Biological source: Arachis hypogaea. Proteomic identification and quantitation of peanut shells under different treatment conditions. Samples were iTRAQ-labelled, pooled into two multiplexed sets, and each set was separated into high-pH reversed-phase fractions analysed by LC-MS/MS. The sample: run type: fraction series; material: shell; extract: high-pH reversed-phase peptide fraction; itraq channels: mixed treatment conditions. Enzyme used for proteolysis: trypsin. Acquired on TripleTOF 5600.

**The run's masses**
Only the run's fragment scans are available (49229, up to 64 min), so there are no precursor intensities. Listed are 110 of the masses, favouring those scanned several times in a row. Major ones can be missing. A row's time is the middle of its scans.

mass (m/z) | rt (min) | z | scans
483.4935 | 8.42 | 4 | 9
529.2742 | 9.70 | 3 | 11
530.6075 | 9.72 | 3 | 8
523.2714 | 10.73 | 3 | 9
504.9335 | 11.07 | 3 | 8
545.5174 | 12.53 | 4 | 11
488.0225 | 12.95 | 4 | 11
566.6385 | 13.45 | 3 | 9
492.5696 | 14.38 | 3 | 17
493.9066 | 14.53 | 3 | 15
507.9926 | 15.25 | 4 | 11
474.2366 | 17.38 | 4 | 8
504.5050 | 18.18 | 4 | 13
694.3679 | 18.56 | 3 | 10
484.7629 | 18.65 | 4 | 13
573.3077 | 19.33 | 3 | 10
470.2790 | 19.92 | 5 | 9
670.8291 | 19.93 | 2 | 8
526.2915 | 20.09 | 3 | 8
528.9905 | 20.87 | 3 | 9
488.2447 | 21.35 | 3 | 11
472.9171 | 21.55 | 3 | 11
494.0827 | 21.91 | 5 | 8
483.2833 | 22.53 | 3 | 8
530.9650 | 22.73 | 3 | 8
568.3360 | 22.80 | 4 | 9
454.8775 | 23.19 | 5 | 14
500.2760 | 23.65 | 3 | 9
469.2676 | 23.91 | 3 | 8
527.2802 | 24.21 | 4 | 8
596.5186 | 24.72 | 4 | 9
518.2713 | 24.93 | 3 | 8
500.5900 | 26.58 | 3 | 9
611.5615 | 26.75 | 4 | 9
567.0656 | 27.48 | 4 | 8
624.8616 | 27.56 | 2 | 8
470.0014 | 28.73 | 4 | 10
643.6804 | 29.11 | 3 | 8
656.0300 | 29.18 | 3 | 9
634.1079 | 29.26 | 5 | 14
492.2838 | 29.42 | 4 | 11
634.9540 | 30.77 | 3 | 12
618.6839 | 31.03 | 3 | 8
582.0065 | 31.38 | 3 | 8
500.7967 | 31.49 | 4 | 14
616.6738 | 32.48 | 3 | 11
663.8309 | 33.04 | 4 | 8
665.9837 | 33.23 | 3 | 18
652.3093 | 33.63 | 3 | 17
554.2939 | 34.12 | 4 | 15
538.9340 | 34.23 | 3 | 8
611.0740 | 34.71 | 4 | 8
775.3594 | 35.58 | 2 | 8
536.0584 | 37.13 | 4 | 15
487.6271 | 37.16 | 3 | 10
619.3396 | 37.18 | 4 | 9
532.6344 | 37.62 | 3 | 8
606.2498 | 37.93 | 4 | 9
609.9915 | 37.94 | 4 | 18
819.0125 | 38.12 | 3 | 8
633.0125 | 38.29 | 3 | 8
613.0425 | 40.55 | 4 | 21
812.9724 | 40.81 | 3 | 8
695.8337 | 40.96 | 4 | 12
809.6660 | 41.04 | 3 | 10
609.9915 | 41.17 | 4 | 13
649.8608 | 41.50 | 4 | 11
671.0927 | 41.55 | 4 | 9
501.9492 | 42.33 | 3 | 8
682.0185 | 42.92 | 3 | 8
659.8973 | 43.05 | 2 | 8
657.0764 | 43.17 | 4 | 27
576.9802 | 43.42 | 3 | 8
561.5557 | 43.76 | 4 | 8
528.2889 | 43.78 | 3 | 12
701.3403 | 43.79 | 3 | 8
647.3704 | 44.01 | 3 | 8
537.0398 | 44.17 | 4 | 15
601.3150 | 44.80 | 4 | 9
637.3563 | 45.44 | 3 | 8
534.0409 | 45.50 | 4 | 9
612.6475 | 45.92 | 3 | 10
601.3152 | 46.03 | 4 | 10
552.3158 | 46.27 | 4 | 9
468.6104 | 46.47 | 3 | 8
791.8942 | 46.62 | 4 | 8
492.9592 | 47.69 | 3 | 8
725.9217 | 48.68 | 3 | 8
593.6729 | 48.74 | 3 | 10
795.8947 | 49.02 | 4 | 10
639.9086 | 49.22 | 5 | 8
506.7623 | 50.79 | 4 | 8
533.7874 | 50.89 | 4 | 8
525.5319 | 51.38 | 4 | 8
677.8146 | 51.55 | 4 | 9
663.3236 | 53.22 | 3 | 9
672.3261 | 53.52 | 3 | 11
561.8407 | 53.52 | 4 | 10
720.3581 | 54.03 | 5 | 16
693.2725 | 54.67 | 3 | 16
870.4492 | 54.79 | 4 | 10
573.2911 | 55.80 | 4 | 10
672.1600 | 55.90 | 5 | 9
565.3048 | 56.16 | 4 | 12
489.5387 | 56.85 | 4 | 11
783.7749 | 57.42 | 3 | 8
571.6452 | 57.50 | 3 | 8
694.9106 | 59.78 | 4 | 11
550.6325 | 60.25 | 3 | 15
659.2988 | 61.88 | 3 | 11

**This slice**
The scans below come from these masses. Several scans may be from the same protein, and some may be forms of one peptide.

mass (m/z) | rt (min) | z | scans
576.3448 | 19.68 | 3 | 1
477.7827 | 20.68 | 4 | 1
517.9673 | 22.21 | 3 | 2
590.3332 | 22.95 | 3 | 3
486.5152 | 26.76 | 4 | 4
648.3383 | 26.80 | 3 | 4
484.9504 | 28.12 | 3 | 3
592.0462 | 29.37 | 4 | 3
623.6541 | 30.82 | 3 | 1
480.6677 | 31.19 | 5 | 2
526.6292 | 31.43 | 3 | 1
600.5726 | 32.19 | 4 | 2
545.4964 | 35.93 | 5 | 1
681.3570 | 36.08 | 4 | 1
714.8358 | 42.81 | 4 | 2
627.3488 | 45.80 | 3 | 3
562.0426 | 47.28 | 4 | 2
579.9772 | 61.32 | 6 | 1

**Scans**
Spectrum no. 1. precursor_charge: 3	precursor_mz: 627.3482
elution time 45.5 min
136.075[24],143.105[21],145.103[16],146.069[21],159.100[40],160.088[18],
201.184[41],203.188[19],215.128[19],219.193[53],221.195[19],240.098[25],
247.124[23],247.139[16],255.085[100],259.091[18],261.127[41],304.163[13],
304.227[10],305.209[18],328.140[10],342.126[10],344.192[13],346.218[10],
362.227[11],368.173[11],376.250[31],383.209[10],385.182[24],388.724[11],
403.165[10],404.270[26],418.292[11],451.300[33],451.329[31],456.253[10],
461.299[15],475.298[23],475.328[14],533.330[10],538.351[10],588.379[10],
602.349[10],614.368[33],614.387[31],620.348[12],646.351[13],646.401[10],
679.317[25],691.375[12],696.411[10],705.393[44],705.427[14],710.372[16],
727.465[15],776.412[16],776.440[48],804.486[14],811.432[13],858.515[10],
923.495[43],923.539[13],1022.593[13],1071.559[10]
Ions assigned: 136.075 = Imm-Y, 376.250 = b1, 451.329 = y1, 475.328 = b2, 614.387 = y2, 705.393 = b4, 727.465 = y3, 776.440 = b5, 858.515 = y4, 923.495 = b6, 1022.593 = b7
Assignment: (+304.21)-AVTEAFVMLYK(+304.21) (99%)
Protein: Valine--tRNA ligase, mitochondrial (Ahy_B10g106075, A0A444X9R0)

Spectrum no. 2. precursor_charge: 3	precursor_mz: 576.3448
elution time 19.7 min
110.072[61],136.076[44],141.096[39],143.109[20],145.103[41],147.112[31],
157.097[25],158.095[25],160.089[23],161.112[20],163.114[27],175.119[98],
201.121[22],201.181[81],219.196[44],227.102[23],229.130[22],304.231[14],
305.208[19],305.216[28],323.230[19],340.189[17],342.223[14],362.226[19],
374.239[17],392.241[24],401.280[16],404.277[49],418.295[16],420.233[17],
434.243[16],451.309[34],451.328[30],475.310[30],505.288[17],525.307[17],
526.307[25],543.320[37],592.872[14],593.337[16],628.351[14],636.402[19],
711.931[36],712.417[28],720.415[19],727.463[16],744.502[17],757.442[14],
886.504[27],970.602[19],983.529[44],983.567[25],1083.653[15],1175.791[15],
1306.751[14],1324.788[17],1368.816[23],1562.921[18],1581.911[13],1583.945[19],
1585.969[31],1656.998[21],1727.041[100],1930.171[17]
Ions assigned: 158.095 = y1-17, 175.119 = y1, 229.130 = y2-17, 305.216 = cleaved tag, 340.189 = int(PEL), 342.223 = y3-17, 404.277 = b1, 475.310 = b2, 525.307 = y5-18, 526.307 = y5-17, 543.320 = y5, 592.872 = b8^2, 727.463 = b4-17, 744.502 = b4, 757.442 = y7, 886.504 = y8, 970.602 = b6, 983.567 = y9, 1083.653 = b7, 1306.751 = y12-17, 1368.816 = b10, 1727.041 = prec
Assignment: (+304.21)-VALRPELTPSLAR (99%)
Protein: histidine--tRNA ligase (Ahy_B06g082561, A0A444YNQ3)

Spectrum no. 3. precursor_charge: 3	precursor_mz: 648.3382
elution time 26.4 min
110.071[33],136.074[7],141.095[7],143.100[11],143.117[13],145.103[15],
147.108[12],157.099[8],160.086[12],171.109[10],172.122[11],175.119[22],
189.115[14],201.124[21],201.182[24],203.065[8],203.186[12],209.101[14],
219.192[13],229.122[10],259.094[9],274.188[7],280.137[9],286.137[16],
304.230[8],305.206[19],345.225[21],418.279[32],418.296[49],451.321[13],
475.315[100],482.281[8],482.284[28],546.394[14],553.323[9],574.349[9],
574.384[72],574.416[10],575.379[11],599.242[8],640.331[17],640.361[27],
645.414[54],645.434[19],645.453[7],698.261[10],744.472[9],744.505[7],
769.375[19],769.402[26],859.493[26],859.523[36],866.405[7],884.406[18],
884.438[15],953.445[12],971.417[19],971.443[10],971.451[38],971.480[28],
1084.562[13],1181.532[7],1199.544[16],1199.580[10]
Ions assigned: 110.071 = Imm-H, 143.117 = int(VA-28), 157.099 = int(GV), 171.109 = int(VA), 175.119 = y1, 201.124 = int(LS), 203.065 = int(SD), 209.101 = int(AH), 229.122 = int(DL), 274.188 = y2, 280.137 = int(AHA), 286.137 = int(AVD), 345.225 = y3, 418.296 = b1, 475.315 = b2, 482.284 = y4, 546.394 = a3, 553.323 = y5, 574.384 = b3, 575.379 = b3 isotope, 640.361 = y6, 645.414 = b4, 744.505 = b5, 769.402 = y7, 859.523 = b6, 866.405 = y8-18, 884.438 = y8, 953.445 = y9-18, 971.451 = y9, 1084.562 = y10, 1181.532 = y11-18, 1199.580 = y11
Assignment: (+304.21)-IGVAVDLSDESAHAVR (99%)
Protein: UspA domain-containing protein (Ahy_B08g092864, A0A444Y4T5)

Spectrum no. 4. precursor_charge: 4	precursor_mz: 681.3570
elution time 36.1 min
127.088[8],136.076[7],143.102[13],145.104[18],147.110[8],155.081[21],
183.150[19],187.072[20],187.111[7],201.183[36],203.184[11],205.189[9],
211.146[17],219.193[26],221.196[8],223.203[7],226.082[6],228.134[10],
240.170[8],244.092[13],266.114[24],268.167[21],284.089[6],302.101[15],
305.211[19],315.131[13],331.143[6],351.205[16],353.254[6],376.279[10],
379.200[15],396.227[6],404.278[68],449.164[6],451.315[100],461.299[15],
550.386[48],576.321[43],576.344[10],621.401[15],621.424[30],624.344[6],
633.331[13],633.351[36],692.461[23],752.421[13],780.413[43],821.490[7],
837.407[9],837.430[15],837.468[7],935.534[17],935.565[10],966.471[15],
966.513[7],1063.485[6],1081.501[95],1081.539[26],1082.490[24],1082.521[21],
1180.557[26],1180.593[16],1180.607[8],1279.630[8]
Ions assigned: 127.088 = int(GP-28), 155.081 = int(GP), 183.150 = int(PL-28), 187.072 = int(GE), 211.146 = int(PL), 226.082 = int(NE-18), 228.134 = int(VQ), 244.092 = int(NE), 268.167 = int(GPL), 284.089 = int(GED-18), 302.101 = int(GED), 305.211 = cleaved tag, 315.131 = int(NEA), 376.279 = a1, 396.227 = int(QGPL), 404.278 = b1, 449.164 = int(FGED), 451.315 = y1, 461.299 = b2, 550.386 = y2, 576.321 = b3, 621.424 = y3, 633.351 = b4, 692.461 = y4, 752.421 = a5, 780.413 = b5, 821.490 = y5, 837.430 = b6, 935.534 = y6, 966.471 = b7, 1063.485 = b8-18, 1081.501 = b8, 1082.490 = b8 isotope, 1082.521 = b8 isotope, 1180.593 = b9, 1279.630 = b10
Assignment: (+304.21)-VGDGFGEDVVQGPLINEAAVK(+304.21) (99%)
Protein: Succinate-semialdehyde dehydrogenase (Ahy_A07g035935, A0A445CEU3)

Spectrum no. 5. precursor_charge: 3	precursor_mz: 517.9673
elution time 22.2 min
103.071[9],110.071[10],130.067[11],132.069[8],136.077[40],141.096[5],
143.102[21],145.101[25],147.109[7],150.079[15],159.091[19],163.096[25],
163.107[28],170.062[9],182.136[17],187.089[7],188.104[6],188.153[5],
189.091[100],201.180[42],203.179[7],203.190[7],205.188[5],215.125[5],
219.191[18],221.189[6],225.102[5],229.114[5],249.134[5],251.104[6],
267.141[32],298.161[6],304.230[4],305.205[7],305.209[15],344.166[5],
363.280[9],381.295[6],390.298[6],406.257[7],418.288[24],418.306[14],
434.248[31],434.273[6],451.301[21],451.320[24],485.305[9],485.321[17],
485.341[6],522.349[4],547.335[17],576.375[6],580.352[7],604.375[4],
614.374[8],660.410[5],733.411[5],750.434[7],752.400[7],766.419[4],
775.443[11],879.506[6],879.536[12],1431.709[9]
Ions assigned: 136.077 = Imm-Y, 298.161 = y4^3, 305.209 = cleaved tag, 406.257 = a1, 434.248 = b1, 451.320 = y1, 547.335 = b2, 614.374 = y2, 660.410 = b3, 775.443 = b4
Assignment: (+304.21)-ELIDYYK(+304.21) (99%)
Protein: Subtilisin-like protease (Ahy_A04g020354, A0A445DHJ8)

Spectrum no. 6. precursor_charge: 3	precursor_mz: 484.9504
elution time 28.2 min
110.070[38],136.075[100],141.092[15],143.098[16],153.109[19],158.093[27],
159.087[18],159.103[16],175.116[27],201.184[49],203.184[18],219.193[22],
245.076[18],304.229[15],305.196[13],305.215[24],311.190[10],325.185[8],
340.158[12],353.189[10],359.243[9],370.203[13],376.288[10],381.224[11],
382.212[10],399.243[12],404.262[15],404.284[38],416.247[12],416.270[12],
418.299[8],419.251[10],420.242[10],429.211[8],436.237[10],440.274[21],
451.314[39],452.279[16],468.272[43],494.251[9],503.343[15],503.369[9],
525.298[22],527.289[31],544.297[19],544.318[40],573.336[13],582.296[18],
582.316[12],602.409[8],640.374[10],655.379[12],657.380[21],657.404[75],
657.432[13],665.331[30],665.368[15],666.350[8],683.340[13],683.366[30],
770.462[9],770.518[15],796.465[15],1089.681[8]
Ions assigned: 136.075 = Imm-Y, 158.093 = y1-17, 175.116 = y1, 305.215 = cleaved tag, 370.203 = int(LQQ), 399.243 = y3-17, 416.270 = y3, 440.274 = a1, 468.272 = b1, 525.298 = b2, 527.289 = y4-17, 544.318 = y4, 582.316 = b3, 640.374 = y5-17, 655.379 = a4, 657.404 = y5, 665.368 = b4-18, 683.366 = b4, 770.462 = y6, 796.465 = b5
Assignment: (+304.21)-YGGTILQQLR (99%)
Protein: Valine--tRNA ligase, mitochondrial (Ahy_B10g106075, A0A444X9R0)

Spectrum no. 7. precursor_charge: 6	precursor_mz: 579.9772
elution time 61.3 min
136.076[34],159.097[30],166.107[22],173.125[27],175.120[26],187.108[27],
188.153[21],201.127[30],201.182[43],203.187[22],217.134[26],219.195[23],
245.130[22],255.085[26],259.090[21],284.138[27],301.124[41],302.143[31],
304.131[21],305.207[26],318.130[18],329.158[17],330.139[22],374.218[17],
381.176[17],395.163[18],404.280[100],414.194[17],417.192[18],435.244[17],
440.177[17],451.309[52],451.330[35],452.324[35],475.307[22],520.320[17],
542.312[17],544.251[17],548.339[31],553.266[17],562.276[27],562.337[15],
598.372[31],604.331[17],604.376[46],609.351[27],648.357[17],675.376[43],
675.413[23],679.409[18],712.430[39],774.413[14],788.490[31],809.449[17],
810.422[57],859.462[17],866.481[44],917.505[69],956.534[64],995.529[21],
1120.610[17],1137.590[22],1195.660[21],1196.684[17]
Ions assigned: 136.076 = Imm-Y, 302.143 = int(PFG), 305.207 = cleaved tag, 404.280 = b1, 414.194 = int(GINE), 417.192 = int(STEV), 451.309 = y1, 475.307 = b2, 598.372 = y2, 604.376 = b3, 675.413 = b4, 712.430 = y4, 788.490 = b5, 859.462 = y5, 917.505 = b6, 956.534 = y6, 1137.590 = b8
Assignment: (+304.21)-VAEALEYGLVGINEGVISTEVAPFGGFK(+304.21) (90%)
Protein: Succinate-semialdehyde dehydrogenase (Ahy_A07g035935, A0A445CEU3)

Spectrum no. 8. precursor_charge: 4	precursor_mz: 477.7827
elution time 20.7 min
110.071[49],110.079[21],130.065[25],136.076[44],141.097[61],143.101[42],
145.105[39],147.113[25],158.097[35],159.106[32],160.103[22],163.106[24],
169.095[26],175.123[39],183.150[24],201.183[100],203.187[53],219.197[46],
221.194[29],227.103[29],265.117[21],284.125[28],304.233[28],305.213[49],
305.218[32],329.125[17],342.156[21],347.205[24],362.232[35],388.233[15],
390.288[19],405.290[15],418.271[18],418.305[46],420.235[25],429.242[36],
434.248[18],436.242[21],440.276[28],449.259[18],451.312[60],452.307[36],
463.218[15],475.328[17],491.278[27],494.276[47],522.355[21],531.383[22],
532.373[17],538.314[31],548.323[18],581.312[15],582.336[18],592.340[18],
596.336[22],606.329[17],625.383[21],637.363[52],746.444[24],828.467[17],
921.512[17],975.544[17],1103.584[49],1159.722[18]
Ions assigned: 305.213 = cleaved tag, 390.288 = a1, 418.305 = b1, 451.312 = y1, 452.307 = y1 isotope, 475.328 = b2, 522.355 = y2, 637.363 = b9^2, 746.444 = b4, 828.467 = b5-17, 1103.584 = b7
Assignment: (+304.21)-LGRDVEEIGIAK(+304.21) (90%)
Protein: Mce/MlaD domain-containing protein (Ahy_A07g031539, A0A445C4C4)

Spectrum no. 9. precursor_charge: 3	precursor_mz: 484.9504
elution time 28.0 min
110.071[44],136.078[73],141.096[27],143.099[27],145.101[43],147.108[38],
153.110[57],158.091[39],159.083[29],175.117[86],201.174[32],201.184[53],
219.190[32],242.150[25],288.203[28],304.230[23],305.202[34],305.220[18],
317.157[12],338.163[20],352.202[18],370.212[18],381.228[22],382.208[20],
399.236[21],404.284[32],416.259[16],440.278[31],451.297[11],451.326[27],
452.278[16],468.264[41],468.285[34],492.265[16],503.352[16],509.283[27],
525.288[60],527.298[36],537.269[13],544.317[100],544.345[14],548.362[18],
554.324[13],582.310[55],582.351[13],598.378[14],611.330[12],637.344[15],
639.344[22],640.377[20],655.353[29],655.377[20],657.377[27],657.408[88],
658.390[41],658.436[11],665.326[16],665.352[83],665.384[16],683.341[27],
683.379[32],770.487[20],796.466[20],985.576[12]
The same precursor as scan 6 and at about the same time. The peaks in common include that scan's b2, b3, b4, b5, y1, y3, y4 and y5.
Ions assigned: 136.078 = Imm-Y, 158.091 = y1-17, 175.117 = y1, 242.150 = int(LQ), 288.203 = y2, 370.212 = int(LQQ), 399.236 = y3-17, 416.259 = y3, 440.278 = a1, 468.285 = b1, 525.288 = b2, 527.298 = y4-17, 544.317 = y4, 554.324 = a3, 582.310 = b3, 640.377 = y5-17, 655.377 = a4, 657.408 = y5, 665.352 = b4-18, 683.379 = b4, 770.487 = y6, 796.466 = b5, 985.576 = y9
Assignment: (+304.21)-YGGTILQQLR (99%)
Protein: Valine--tRNA ligase, mitochondrial (Ahy_B10g106075, A0A444X9R0)

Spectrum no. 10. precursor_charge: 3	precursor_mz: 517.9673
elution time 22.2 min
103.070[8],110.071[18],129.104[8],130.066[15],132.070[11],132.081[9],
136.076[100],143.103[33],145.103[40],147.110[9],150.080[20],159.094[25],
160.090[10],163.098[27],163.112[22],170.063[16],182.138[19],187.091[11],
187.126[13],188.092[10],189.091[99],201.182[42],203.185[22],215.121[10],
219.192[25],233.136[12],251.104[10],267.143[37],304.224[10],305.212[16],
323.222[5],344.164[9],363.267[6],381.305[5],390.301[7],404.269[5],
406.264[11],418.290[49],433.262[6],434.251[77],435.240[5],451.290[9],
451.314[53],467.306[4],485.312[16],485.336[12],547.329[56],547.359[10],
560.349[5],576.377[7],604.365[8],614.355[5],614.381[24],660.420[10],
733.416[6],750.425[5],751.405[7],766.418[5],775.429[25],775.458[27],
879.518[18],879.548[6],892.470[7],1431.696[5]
The same precursor as scan 5 and at about the same time. The peaks in common include that scan's b1, b2, b3, b4, y1 and y2.
Ions assigned: 136.076 = Imm-Y, 305.212 = cleaved tag, 406.264 = a1, 434.251 = b1, 451.314 = y1, 547.329 = b2, 614.381 = y2, 660.420 = b3, 775.458 = b4, 892.470 = y4
Assignment: (+304.21)-ELIDYYK(+304.21) (99%)
Protein: Subtilisin-like protease (Ahy_A04g020354, A0A445DHJ8)

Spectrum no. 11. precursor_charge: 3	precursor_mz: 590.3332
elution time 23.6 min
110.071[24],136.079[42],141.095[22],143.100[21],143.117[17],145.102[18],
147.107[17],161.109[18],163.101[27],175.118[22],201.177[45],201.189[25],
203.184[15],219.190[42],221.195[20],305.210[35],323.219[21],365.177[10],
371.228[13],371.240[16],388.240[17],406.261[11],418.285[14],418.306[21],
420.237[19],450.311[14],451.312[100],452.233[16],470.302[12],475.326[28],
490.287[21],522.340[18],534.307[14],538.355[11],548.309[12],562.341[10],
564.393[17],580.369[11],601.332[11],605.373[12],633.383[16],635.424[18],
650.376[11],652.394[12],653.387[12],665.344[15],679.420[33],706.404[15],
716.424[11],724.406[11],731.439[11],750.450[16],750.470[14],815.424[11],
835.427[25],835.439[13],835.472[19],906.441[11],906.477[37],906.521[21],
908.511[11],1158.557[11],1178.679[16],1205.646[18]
Ions assigned: 305.210 = cleaved tag, 418.306 = b1, 451.312 = y1, 475.326 = b2, 562.341 = b3, 564.393 = y2, 679.420 = y3, 706.404 = b5, 750.470 = y4, 835.439 = b6, 906.477 = b7, 1205.646 = b10
Assignment: (+304.21)-LGSSGEAIADLK(+304.21) (99%)
Protein: histidine--tRNA ligase (Ahy_B06g082561, A0A444YNQ3)

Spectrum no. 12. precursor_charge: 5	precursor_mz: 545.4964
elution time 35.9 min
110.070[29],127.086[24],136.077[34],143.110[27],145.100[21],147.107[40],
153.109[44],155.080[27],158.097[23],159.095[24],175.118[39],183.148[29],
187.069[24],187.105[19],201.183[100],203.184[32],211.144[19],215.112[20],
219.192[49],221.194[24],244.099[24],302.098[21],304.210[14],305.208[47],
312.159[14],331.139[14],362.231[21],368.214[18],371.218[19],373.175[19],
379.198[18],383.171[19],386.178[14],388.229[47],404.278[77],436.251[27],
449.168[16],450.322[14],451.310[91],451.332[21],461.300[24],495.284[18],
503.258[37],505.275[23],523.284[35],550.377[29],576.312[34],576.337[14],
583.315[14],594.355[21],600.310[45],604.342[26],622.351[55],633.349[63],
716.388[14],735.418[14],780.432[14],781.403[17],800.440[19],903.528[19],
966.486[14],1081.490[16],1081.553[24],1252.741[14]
Ions assigned: 305.208 = cleaved tag, 404.278 = b1, 451.310 = y1, 461.300 = b2, 550.377 = y2, 576.337 = b3, 633.349 = b4, 780.432 = b5, 966.486 = b7, 1081.490 = b8
Assignment: (+304.21)-VGDGFGEDVVQGPLINEAAVK(+304.21) at M+1 (80%) or (+304.21)-VGDGFGEDVVQGPLIN(+0.98)EAAVK(+304.21) (10%)
A deamidated peptide is hard to tell from a heavier isotope of the unmodified one.
Protein: Succinate-semialdehyde dehydrogenase (Ahy_A07g035935, A0A445CEU3)

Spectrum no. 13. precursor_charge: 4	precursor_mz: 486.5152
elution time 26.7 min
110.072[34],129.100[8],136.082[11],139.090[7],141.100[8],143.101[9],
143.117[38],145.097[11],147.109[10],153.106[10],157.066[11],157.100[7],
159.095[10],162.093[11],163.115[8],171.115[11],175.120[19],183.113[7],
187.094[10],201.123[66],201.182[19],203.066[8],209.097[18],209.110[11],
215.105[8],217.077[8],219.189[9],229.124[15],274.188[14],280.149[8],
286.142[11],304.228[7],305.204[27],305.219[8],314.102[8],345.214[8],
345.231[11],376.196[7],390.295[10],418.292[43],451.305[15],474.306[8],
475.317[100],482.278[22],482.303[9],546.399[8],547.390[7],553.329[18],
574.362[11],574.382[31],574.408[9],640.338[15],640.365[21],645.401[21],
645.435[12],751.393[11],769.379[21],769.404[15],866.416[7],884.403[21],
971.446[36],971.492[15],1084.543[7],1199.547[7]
Same neutral mass as scan 3, in a different charge state and at about the same time. Shared peaks include that scan's y2, y3, y4, y5, y6, y7, y9 and y10.
Ions assigned: 110.072 = Imm-H, 129.100 = int(GV-28), 143.117 = int(VA-28), 157.100 = int(GV), 171.115 = int(VA), 175.120 = y1, 183.113 = int(LS-18), 201.123 = int(LS), 203.066 = int(SD), 215.105 = int(VD), 229.124 = int(DL), 274.188 = y2, 286.142 = int(AVD), 345.231 = y3, 376.196 = y7-18^2, 390.295 = a1, 418.292 = b1, 475.317 = b2, 482.278 = y4, 546.399 = a3, 553.329 = y5, 574.382 = b3, 640.365 = y6, 645.435 = b4, 751.393 = y7-18, 769.404 = y7, 866.416 = y8-18, 884.403 = y8, 971.446 = y9, 1084.543 = y10, 1199.547 = y11
Assignment: (+304.21)-IGVAVDLSDESAHAVR (99%)
Protein: UspA domain-containing protein (Ahy_B08g092864, A0A444Y4T5)

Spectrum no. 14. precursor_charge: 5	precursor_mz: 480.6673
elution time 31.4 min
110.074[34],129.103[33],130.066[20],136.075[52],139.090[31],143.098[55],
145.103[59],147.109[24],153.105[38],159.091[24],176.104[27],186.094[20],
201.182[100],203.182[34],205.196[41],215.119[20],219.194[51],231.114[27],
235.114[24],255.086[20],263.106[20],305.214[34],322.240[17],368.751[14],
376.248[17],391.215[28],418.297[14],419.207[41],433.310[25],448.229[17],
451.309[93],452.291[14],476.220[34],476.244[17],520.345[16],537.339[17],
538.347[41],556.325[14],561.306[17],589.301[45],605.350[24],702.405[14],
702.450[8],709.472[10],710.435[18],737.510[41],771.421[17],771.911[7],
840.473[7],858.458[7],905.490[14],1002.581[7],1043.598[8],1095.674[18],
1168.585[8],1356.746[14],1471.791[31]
Ions assigned: 305.214 = cleaved tag, 433.310 = y1-18, 451.309 = y1, 520.345 = y2-18, 538.347 = y2, 605.350 = b5^2, 710.435 = y4, 737.510 = b1, 771.911 = b8^2, 840.473 = y5-17, 1356.746 = b6, 1471.791 = b7
Assignment: (+304.21)-K(+304.21)LEDDFDAFTASK(+304.21) (99%)
Protein: UspA domain-containing protein (Ahy_B08g092864, A0A444Y4T5)

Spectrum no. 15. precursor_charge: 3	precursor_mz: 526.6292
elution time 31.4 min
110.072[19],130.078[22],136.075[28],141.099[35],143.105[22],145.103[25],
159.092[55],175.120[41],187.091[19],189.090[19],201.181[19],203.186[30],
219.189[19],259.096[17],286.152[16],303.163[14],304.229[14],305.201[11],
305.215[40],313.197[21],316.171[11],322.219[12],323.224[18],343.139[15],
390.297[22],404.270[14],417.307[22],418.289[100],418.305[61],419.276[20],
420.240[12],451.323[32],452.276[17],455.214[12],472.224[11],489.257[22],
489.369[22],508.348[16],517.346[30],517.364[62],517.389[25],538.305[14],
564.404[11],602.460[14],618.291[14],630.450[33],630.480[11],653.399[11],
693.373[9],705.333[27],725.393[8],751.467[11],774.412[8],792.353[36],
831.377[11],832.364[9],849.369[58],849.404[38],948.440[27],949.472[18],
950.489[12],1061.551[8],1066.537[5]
Ions assigned: 159.092 = Imm-W, 175.120 = y1, 286.152 = y2-17, 305.215 = cleaved tag, 390.297 = a1, 418.289 = b1, 472.224 = y3-17, 489.257 = y3, 489.369 = a2, 517.364 = b2, 602.460 = a3, 618.291 = y4, 630.450 = b3, 705.333 = y5, 792.353 = y6, 831.377 = y7-18, 832.364 = y7-17, 849.369 = y7, 948.440 = y8, 1061.551 = y9
Assignment: (+304.21)-LVLVGSSEWQR (99%)
Protein: histidine--tRNA ligase (Ahy_B06g082561, A0A444YNQ3)

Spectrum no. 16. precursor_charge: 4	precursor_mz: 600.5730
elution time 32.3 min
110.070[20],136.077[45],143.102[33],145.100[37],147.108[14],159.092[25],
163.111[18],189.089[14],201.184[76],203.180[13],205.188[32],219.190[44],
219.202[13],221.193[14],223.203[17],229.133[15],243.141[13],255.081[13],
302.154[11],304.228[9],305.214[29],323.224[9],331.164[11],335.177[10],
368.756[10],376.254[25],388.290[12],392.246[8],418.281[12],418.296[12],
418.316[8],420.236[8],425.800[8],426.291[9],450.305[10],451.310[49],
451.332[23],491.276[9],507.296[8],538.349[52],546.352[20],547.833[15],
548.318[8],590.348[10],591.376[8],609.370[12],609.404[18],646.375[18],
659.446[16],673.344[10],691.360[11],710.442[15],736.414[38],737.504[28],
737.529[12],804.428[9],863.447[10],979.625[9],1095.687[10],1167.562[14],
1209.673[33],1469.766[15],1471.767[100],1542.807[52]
The same neutral mass as scan 14, at another charge. Shared peaks include scan 14's b1, b7, y1, y2 and y4.
Ions assigned: 305.214 = cleaved tag, 420.236 = y5-18^2, 425.800 = b2^2, 451.310 = y1, 538.349 = y2, 547.833 = b4^2, 591.376 = y3-18, 609.404 = y3, 710.442 = y4, 736.414 = b7^2, 737.504 = b1, 979.625 = b3, 1209.673 = b5, 1471.767 = b7, 1542.807 = b8
Assignment: (+304.21)-K(+304.21)LEDDFDAFTASK(+304.21) (99%)
Protein: UspA domain-containing protein (Ahy_B08g092864, A0A444Y4T5)

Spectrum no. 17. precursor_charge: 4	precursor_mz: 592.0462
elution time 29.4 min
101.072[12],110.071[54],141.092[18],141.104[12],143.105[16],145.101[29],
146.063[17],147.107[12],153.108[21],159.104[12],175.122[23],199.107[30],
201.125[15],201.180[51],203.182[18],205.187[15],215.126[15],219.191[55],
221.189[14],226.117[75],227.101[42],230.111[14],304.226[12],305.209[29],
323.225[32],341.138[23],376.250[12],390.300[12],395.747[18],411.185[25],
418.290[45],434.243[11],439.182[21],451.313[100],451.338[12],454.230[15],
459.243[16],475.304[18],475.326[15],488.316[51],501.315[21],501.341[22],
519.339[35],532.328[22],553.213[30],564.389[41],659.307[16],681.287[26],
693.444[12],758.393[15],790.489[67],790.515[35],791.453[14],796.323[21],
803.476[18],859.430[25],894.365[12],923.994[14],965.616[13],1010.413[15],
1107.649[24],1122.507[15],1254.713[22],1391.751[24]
Ions assigned: 101.072 = Imm-Q, 110.071 = Imm-H, 146.063 = a1, 305.209 = cleaved tag, 341.138 = b5^2, 395.747 = y4^2, 411.185 = a3, 439.182 = b3, 451.313 = y1, 454.230 = int(IDPQ), 553.213 = b4, 564.389 = y2, 681.287 = b5, 693.444 = y3, 790.489 = y4, 894.365 = b7, 1122.507 = b9
Assignment: (+42.01)-MQHNQNVDIDPQLPEIK(+304.21) (99%)
Protein: UspA domain-containing protein (Ahy_B08g092864, A0A444Y4T5)

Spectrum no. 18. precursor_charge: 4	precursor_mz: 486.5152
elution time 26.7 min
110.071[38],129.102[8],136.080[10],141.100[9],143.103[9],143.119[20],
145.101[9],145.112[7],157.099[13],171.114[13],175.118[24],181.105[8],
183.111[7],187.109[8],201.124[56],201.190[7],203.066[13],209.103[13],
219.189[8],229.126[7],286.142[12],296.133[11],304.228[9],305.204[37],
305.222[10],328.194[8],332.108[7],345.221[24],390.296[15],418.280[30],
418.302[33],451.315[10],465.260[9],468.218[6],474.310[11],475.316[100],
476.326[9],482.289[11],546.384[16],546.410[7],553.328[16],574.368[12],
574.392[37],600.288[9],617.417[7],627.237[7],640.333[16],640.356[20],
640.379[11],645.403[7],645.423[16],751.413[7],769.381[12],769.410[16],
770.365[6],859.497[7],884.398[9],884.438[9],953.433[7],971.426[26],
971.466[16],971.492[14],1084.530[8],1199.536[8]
Same precursor as scan 13 and at about the same time. Shared peaks include that scan's b4, y1, y4, y5, y6, y9, y10 and y11.
Ions assigned: 110.071 = Imm-H, 129.102 = int(GV-28), 143.119 = int(VA-28), 157.099 = int(GV), 171.114 = int(VA), 175.118 = y1, 181.105 = int(AH-28), 183.111 = int(LS-18), 201.124 = int(LS), 203.066 = int(SD), 209.103 = int(AH), 286.142 = int(AVD), 296.133 = int(SAH), 328.194 = y3-17, 332.108 = int(SDE), 345.221 = y3, 390.296 = a1, 418.302 = b1, 465.260 = y4-17, 475.316 = b2, 476.326 = b2 isotope, 482.289 = y4, 546.384 = a3, 553.328 = y5, 574.392 = b3, 600.288 = y11^2, 640.356 = y6, 645.423 = b4, 751.413 = y7-18, 769.381 = y7, 859.497 = b6, 884.438 = y8, 953.433 = y9-18, 971.466 = y9, 1084.530 = y10, 1199.536 = y11
Assignment: (+304.21)-IGVAVDLSDESAHAVR (99%)
Protein: UspA domain-containing protein (Ahy_B08g092864, A0A444Y4T5)

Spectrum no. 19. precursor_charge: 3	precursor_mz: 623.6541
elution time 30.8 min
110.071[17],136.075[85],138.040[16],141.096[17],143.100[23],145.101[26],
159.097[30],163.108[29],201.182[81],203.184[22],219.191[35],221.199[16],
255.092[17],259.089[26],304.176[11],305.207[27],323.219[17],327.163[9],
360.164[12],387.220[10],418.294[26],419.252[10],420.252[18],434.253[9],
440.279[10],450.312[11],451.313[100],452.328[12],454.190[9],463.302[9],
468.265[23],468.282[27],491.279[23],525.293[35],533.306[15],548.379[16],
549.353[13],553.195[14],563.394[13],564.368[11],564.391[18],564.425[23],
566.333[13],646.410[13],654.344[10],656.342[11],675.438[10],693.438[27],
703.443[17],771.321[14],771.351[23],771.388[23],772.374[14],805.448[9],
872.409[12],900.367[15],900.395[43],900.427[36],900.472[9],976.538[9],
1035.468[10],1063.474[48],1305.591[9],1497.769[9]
Ions assigned: 136.075 = Imm-Y, 305.207 = cleaved tag, 440.279 = a1, 451.313 = y1, 468.282 = b1, 525.293 = b2, 564.391 = y2, 656.342 = b3, 675.438 = y3-18, 693.438 = y3, 771.351 = b4, 872.409 = a5, 900.395 = b5, 1035.468 = a6, 1063.474 = b6, 1305.591 = b8
Assignment: (+304.21)-YGMDEYLEIK(+304.21) (99%)
Protein: Succinate-semialdehyde dehydrogenase (Ahy_A07g035935, A0A445CEU3)

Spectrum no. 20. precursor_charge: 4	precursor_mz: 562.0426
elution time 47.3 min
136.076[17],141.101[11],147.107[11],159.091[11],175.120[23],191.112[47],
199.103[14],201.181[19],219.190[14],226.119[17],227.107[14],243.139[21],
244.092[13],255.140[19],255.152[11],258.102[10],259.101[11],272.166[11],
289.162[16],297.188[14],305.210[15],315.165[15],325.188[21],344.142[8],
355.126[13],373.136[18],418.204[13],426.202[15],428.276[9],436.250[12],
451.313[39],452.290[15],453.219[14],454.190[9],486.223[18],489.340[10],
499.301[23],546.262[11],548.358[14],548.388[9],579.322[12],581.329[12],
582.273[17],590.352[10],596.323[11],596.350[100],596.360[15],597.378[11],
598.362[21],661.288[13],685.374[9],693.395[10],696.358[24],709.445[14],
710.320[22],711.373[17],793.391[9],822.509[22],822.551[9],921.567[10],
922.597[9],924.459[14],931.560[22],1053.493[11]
Ions assigned: 305.210 = cleaved tag, 451.313 = y1, 452.290 = b1, 548.358 = y2, 581.329 = b2, 696.358 = b3, 924.459 = b5, 1053.493 = b6
Assignment: (+304.21)-FEDLDEFAPELSPK(+304.21) (90%)
Protein: DNA replication licensing factor MCM5 (Ahy_A01g001332, A0A445EN43)

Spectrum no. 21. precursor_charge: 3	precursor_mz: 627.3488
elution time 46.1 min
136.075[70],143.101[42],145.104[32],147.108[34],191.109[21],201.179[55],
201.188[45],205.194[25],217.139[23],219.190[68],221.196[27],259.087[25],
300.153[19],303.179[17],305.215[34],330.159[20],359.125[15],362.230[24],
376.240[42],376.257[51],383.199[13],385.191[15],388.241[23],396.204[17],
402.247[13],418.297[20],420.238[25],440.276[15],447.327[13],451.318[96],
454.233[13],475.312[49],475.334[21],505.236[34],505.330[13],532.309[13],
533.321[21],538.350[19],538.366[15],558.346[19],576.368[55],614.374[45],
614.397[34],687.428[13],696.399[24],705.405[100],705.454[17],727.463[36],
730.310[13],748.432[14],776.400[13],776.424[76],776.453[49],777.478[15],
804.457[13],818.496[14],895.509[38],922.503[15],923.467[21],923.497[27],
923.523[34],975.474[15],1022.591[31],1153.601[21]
The same precursor as scan 1. Shared peaks include scan 1's b1, b4, b5, b7, y1, y2 and y3.
Ions assigned: 136.075 = Imm-Y, 305.215 = cleaved tag, 376.257 = b1, 447.327 = a2, 451.318 = y1, 475.312 = b2, 558.346 = b3-18, 576.368 = b3, 614.374 = y2, 705.405 = b4, 727.463 = y3, 776.453 = b5, 895.509 = a6, 923.523 = b6, 1022.591 = b7, 1153.601 = b8
Assignment: (+304.21)-AVTEAFVMLYK(+304.21) (99%)
Protein: Valine--tRNA ligase, mitochondrial (Ahy_B10g106075, A0A444X9R0)

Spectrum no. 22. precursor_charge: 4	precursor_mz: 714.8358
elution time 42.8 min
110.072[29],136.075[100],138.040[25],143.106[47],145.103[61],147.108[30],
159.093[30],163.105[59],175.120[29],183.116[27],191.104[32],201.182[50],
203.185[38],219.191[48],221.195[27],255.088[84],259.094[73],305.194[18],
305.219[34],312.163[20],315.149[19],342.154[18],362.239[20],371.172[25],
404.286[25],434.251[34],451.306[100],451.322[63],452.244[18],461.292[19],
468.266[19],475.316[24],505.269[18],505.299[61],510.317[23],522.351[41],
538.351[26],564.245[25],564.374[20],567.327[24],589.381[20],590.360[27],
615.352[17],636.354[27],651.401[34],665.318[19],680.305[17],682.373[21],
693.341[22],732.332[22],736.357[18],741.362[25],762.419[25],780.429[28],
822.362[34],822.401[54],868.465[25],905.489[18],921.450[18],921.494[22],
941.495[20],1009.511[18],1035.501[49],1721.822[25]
Ions assigned: 404.286 = b1, 451.322 = y1, 538.351 = y2, 680.305 = y11-18^2, 921.494 = b8, 1035.501 = b10, 1721.822 = b17-17
Assignment: (+304.21)-VTASSGGGGGDAQQSSSSSSTSESK(+304.21) at M+2 (50%) or another sequence or form (50%)
Protein: Mce/MlaD domain-containing protein (Ahy_A07g031539, A0A445C4C4), if the peptide is right

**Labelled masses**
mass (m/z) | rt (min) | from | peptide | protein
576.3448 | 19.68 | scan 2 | (+304.21)-VALRPELTPSLAR | histidine--tRNA ligase (A0A444YNQ3)
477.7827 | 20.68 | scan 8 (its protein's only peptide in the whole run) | (+304.21)-LGRDVEEIGIAK(+304.21) | Mce/MlaD domain-containing protein (A0A445C4C4) (rests on one peptide)
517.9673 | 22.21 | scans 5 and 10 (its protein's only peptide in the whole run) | (+304.21)-ELIDYYK(+304.21) | Subtilisin-like protease (A0A445DHJ8) (rests on one peptide)
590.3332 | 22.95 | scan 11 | (+304.21)-LGSSGEAIADLK(+304.21) | histidine--tRNA ligase (A0A444YNQ3)
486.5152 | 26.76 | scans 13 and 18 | (+304.21)-IGVAVDLSDESAHAVR | UspA domain-containing protein (A0A444Y4T5)
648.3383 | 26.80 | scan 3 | (+304.21)-IGVAVDLSDESAHAVR | UspA domain-containing protein (A0A444Y4T5)
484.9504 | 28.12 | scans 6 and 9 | (+304.21)-YGGTILQQLR | Valine--tRNA ligase, mitochondrial (A0A444X9R0)
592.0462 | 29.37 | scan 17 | (+42.01)-MQHNQNVDIDPQLPEIK(+304.21) | UspA domain-containing protein (A0A444Y4T5)
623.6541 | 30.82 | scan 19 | (+304.21)-YGMDEYLEIK(+304.21) | Succinate-semialdehyde dehydrogenase (A0A445CEU3)
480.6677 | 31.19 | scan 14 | (+304.21)-K(+304.21)LEDDFDAFTASK(+304.21) | UspA domain-containing protein (A0A444Y4T5)
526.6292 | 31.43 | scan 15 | (+304.21)-LVLVGSSEWQR | histidine--tRNA ligase (A0A444YNQ3)
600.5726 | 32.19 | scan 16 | (+304.21)-K(+304.21)LEDDFDAFTASK(+304.21) | UspA domain-containing protein (A0A444Y4T5)
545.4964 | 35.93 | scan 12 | (+304.21)-VGDGFGEDVVQGPLINEAAVK(+304.21) at M+1 (uncertain) | Succinate-semialdehyde dehydrogenase (A0A445CEU3)
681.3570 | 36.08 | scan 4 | (+304.21)-VGDGFGEDVVQGPLINEAAVK(+304.21) | Succinate-semialdehyde dehydrogenase (A0A445CEU3)
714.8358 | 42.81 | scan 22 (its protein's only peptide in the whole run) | (+304.21)-VTASSGGGGGDAQQSSSSSSTSESK(+304.21) at M+2 (uncertain) | Mce/MlaD domain-containing protein (A0A445C4C4), if the peptide is right (rests on one peptide)
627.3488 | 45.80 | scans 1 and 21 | (+304.21)-AVTEAFVMLYK(+304.21) | Valine--tRNA ligase, mitochondrial (A0A444X9R0)
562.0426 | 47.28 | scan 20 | (+304.21)-FEDLDEFAPELSPK(+304.21) | DNA replication licensing factor MCM5 (A0A445EN43)
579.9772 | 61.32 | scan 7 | (+304.21)-VAEALEYGLVGINEGVISTEVAPFGGFK(+304.21) | Succinate-semialdehyde dehydrogenase (A0A445CEU3)

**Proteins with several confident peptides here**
- Scans 1, 6, 9 and 21: 2 peptides of Valine--tRNA ligase, mitochondrial (Ahy_B10g106075, A0A444X9R0). These scans cover residues 209-218 and 240-250 of its 1047 residues.
- Scans 2, 11 and 15: 3 peptides of histidine--tRNA ligase (Ahy_B06g082561, A0A444YNQ3). These scans cover residues 158-170, 317-328 and 460-470 of its 492 residues.
- Scans 3, 13, 14, 16, 17 and 18: 3 peptides of UspA domain-containing protein (Ahy_B08g092864, A0A444Y4T5). These scans cover residues 1-17, 40-55 and 115-127 of its 249 residues.
- Scans 4, 7, 12 and 19: 3 peptides of Succinate-semialdehyde dehydrogenase (Ahy_A07g035935, A0A445CEU3). These scans cover residues 371-391, 482-509 and 520-529 of its 539 residues.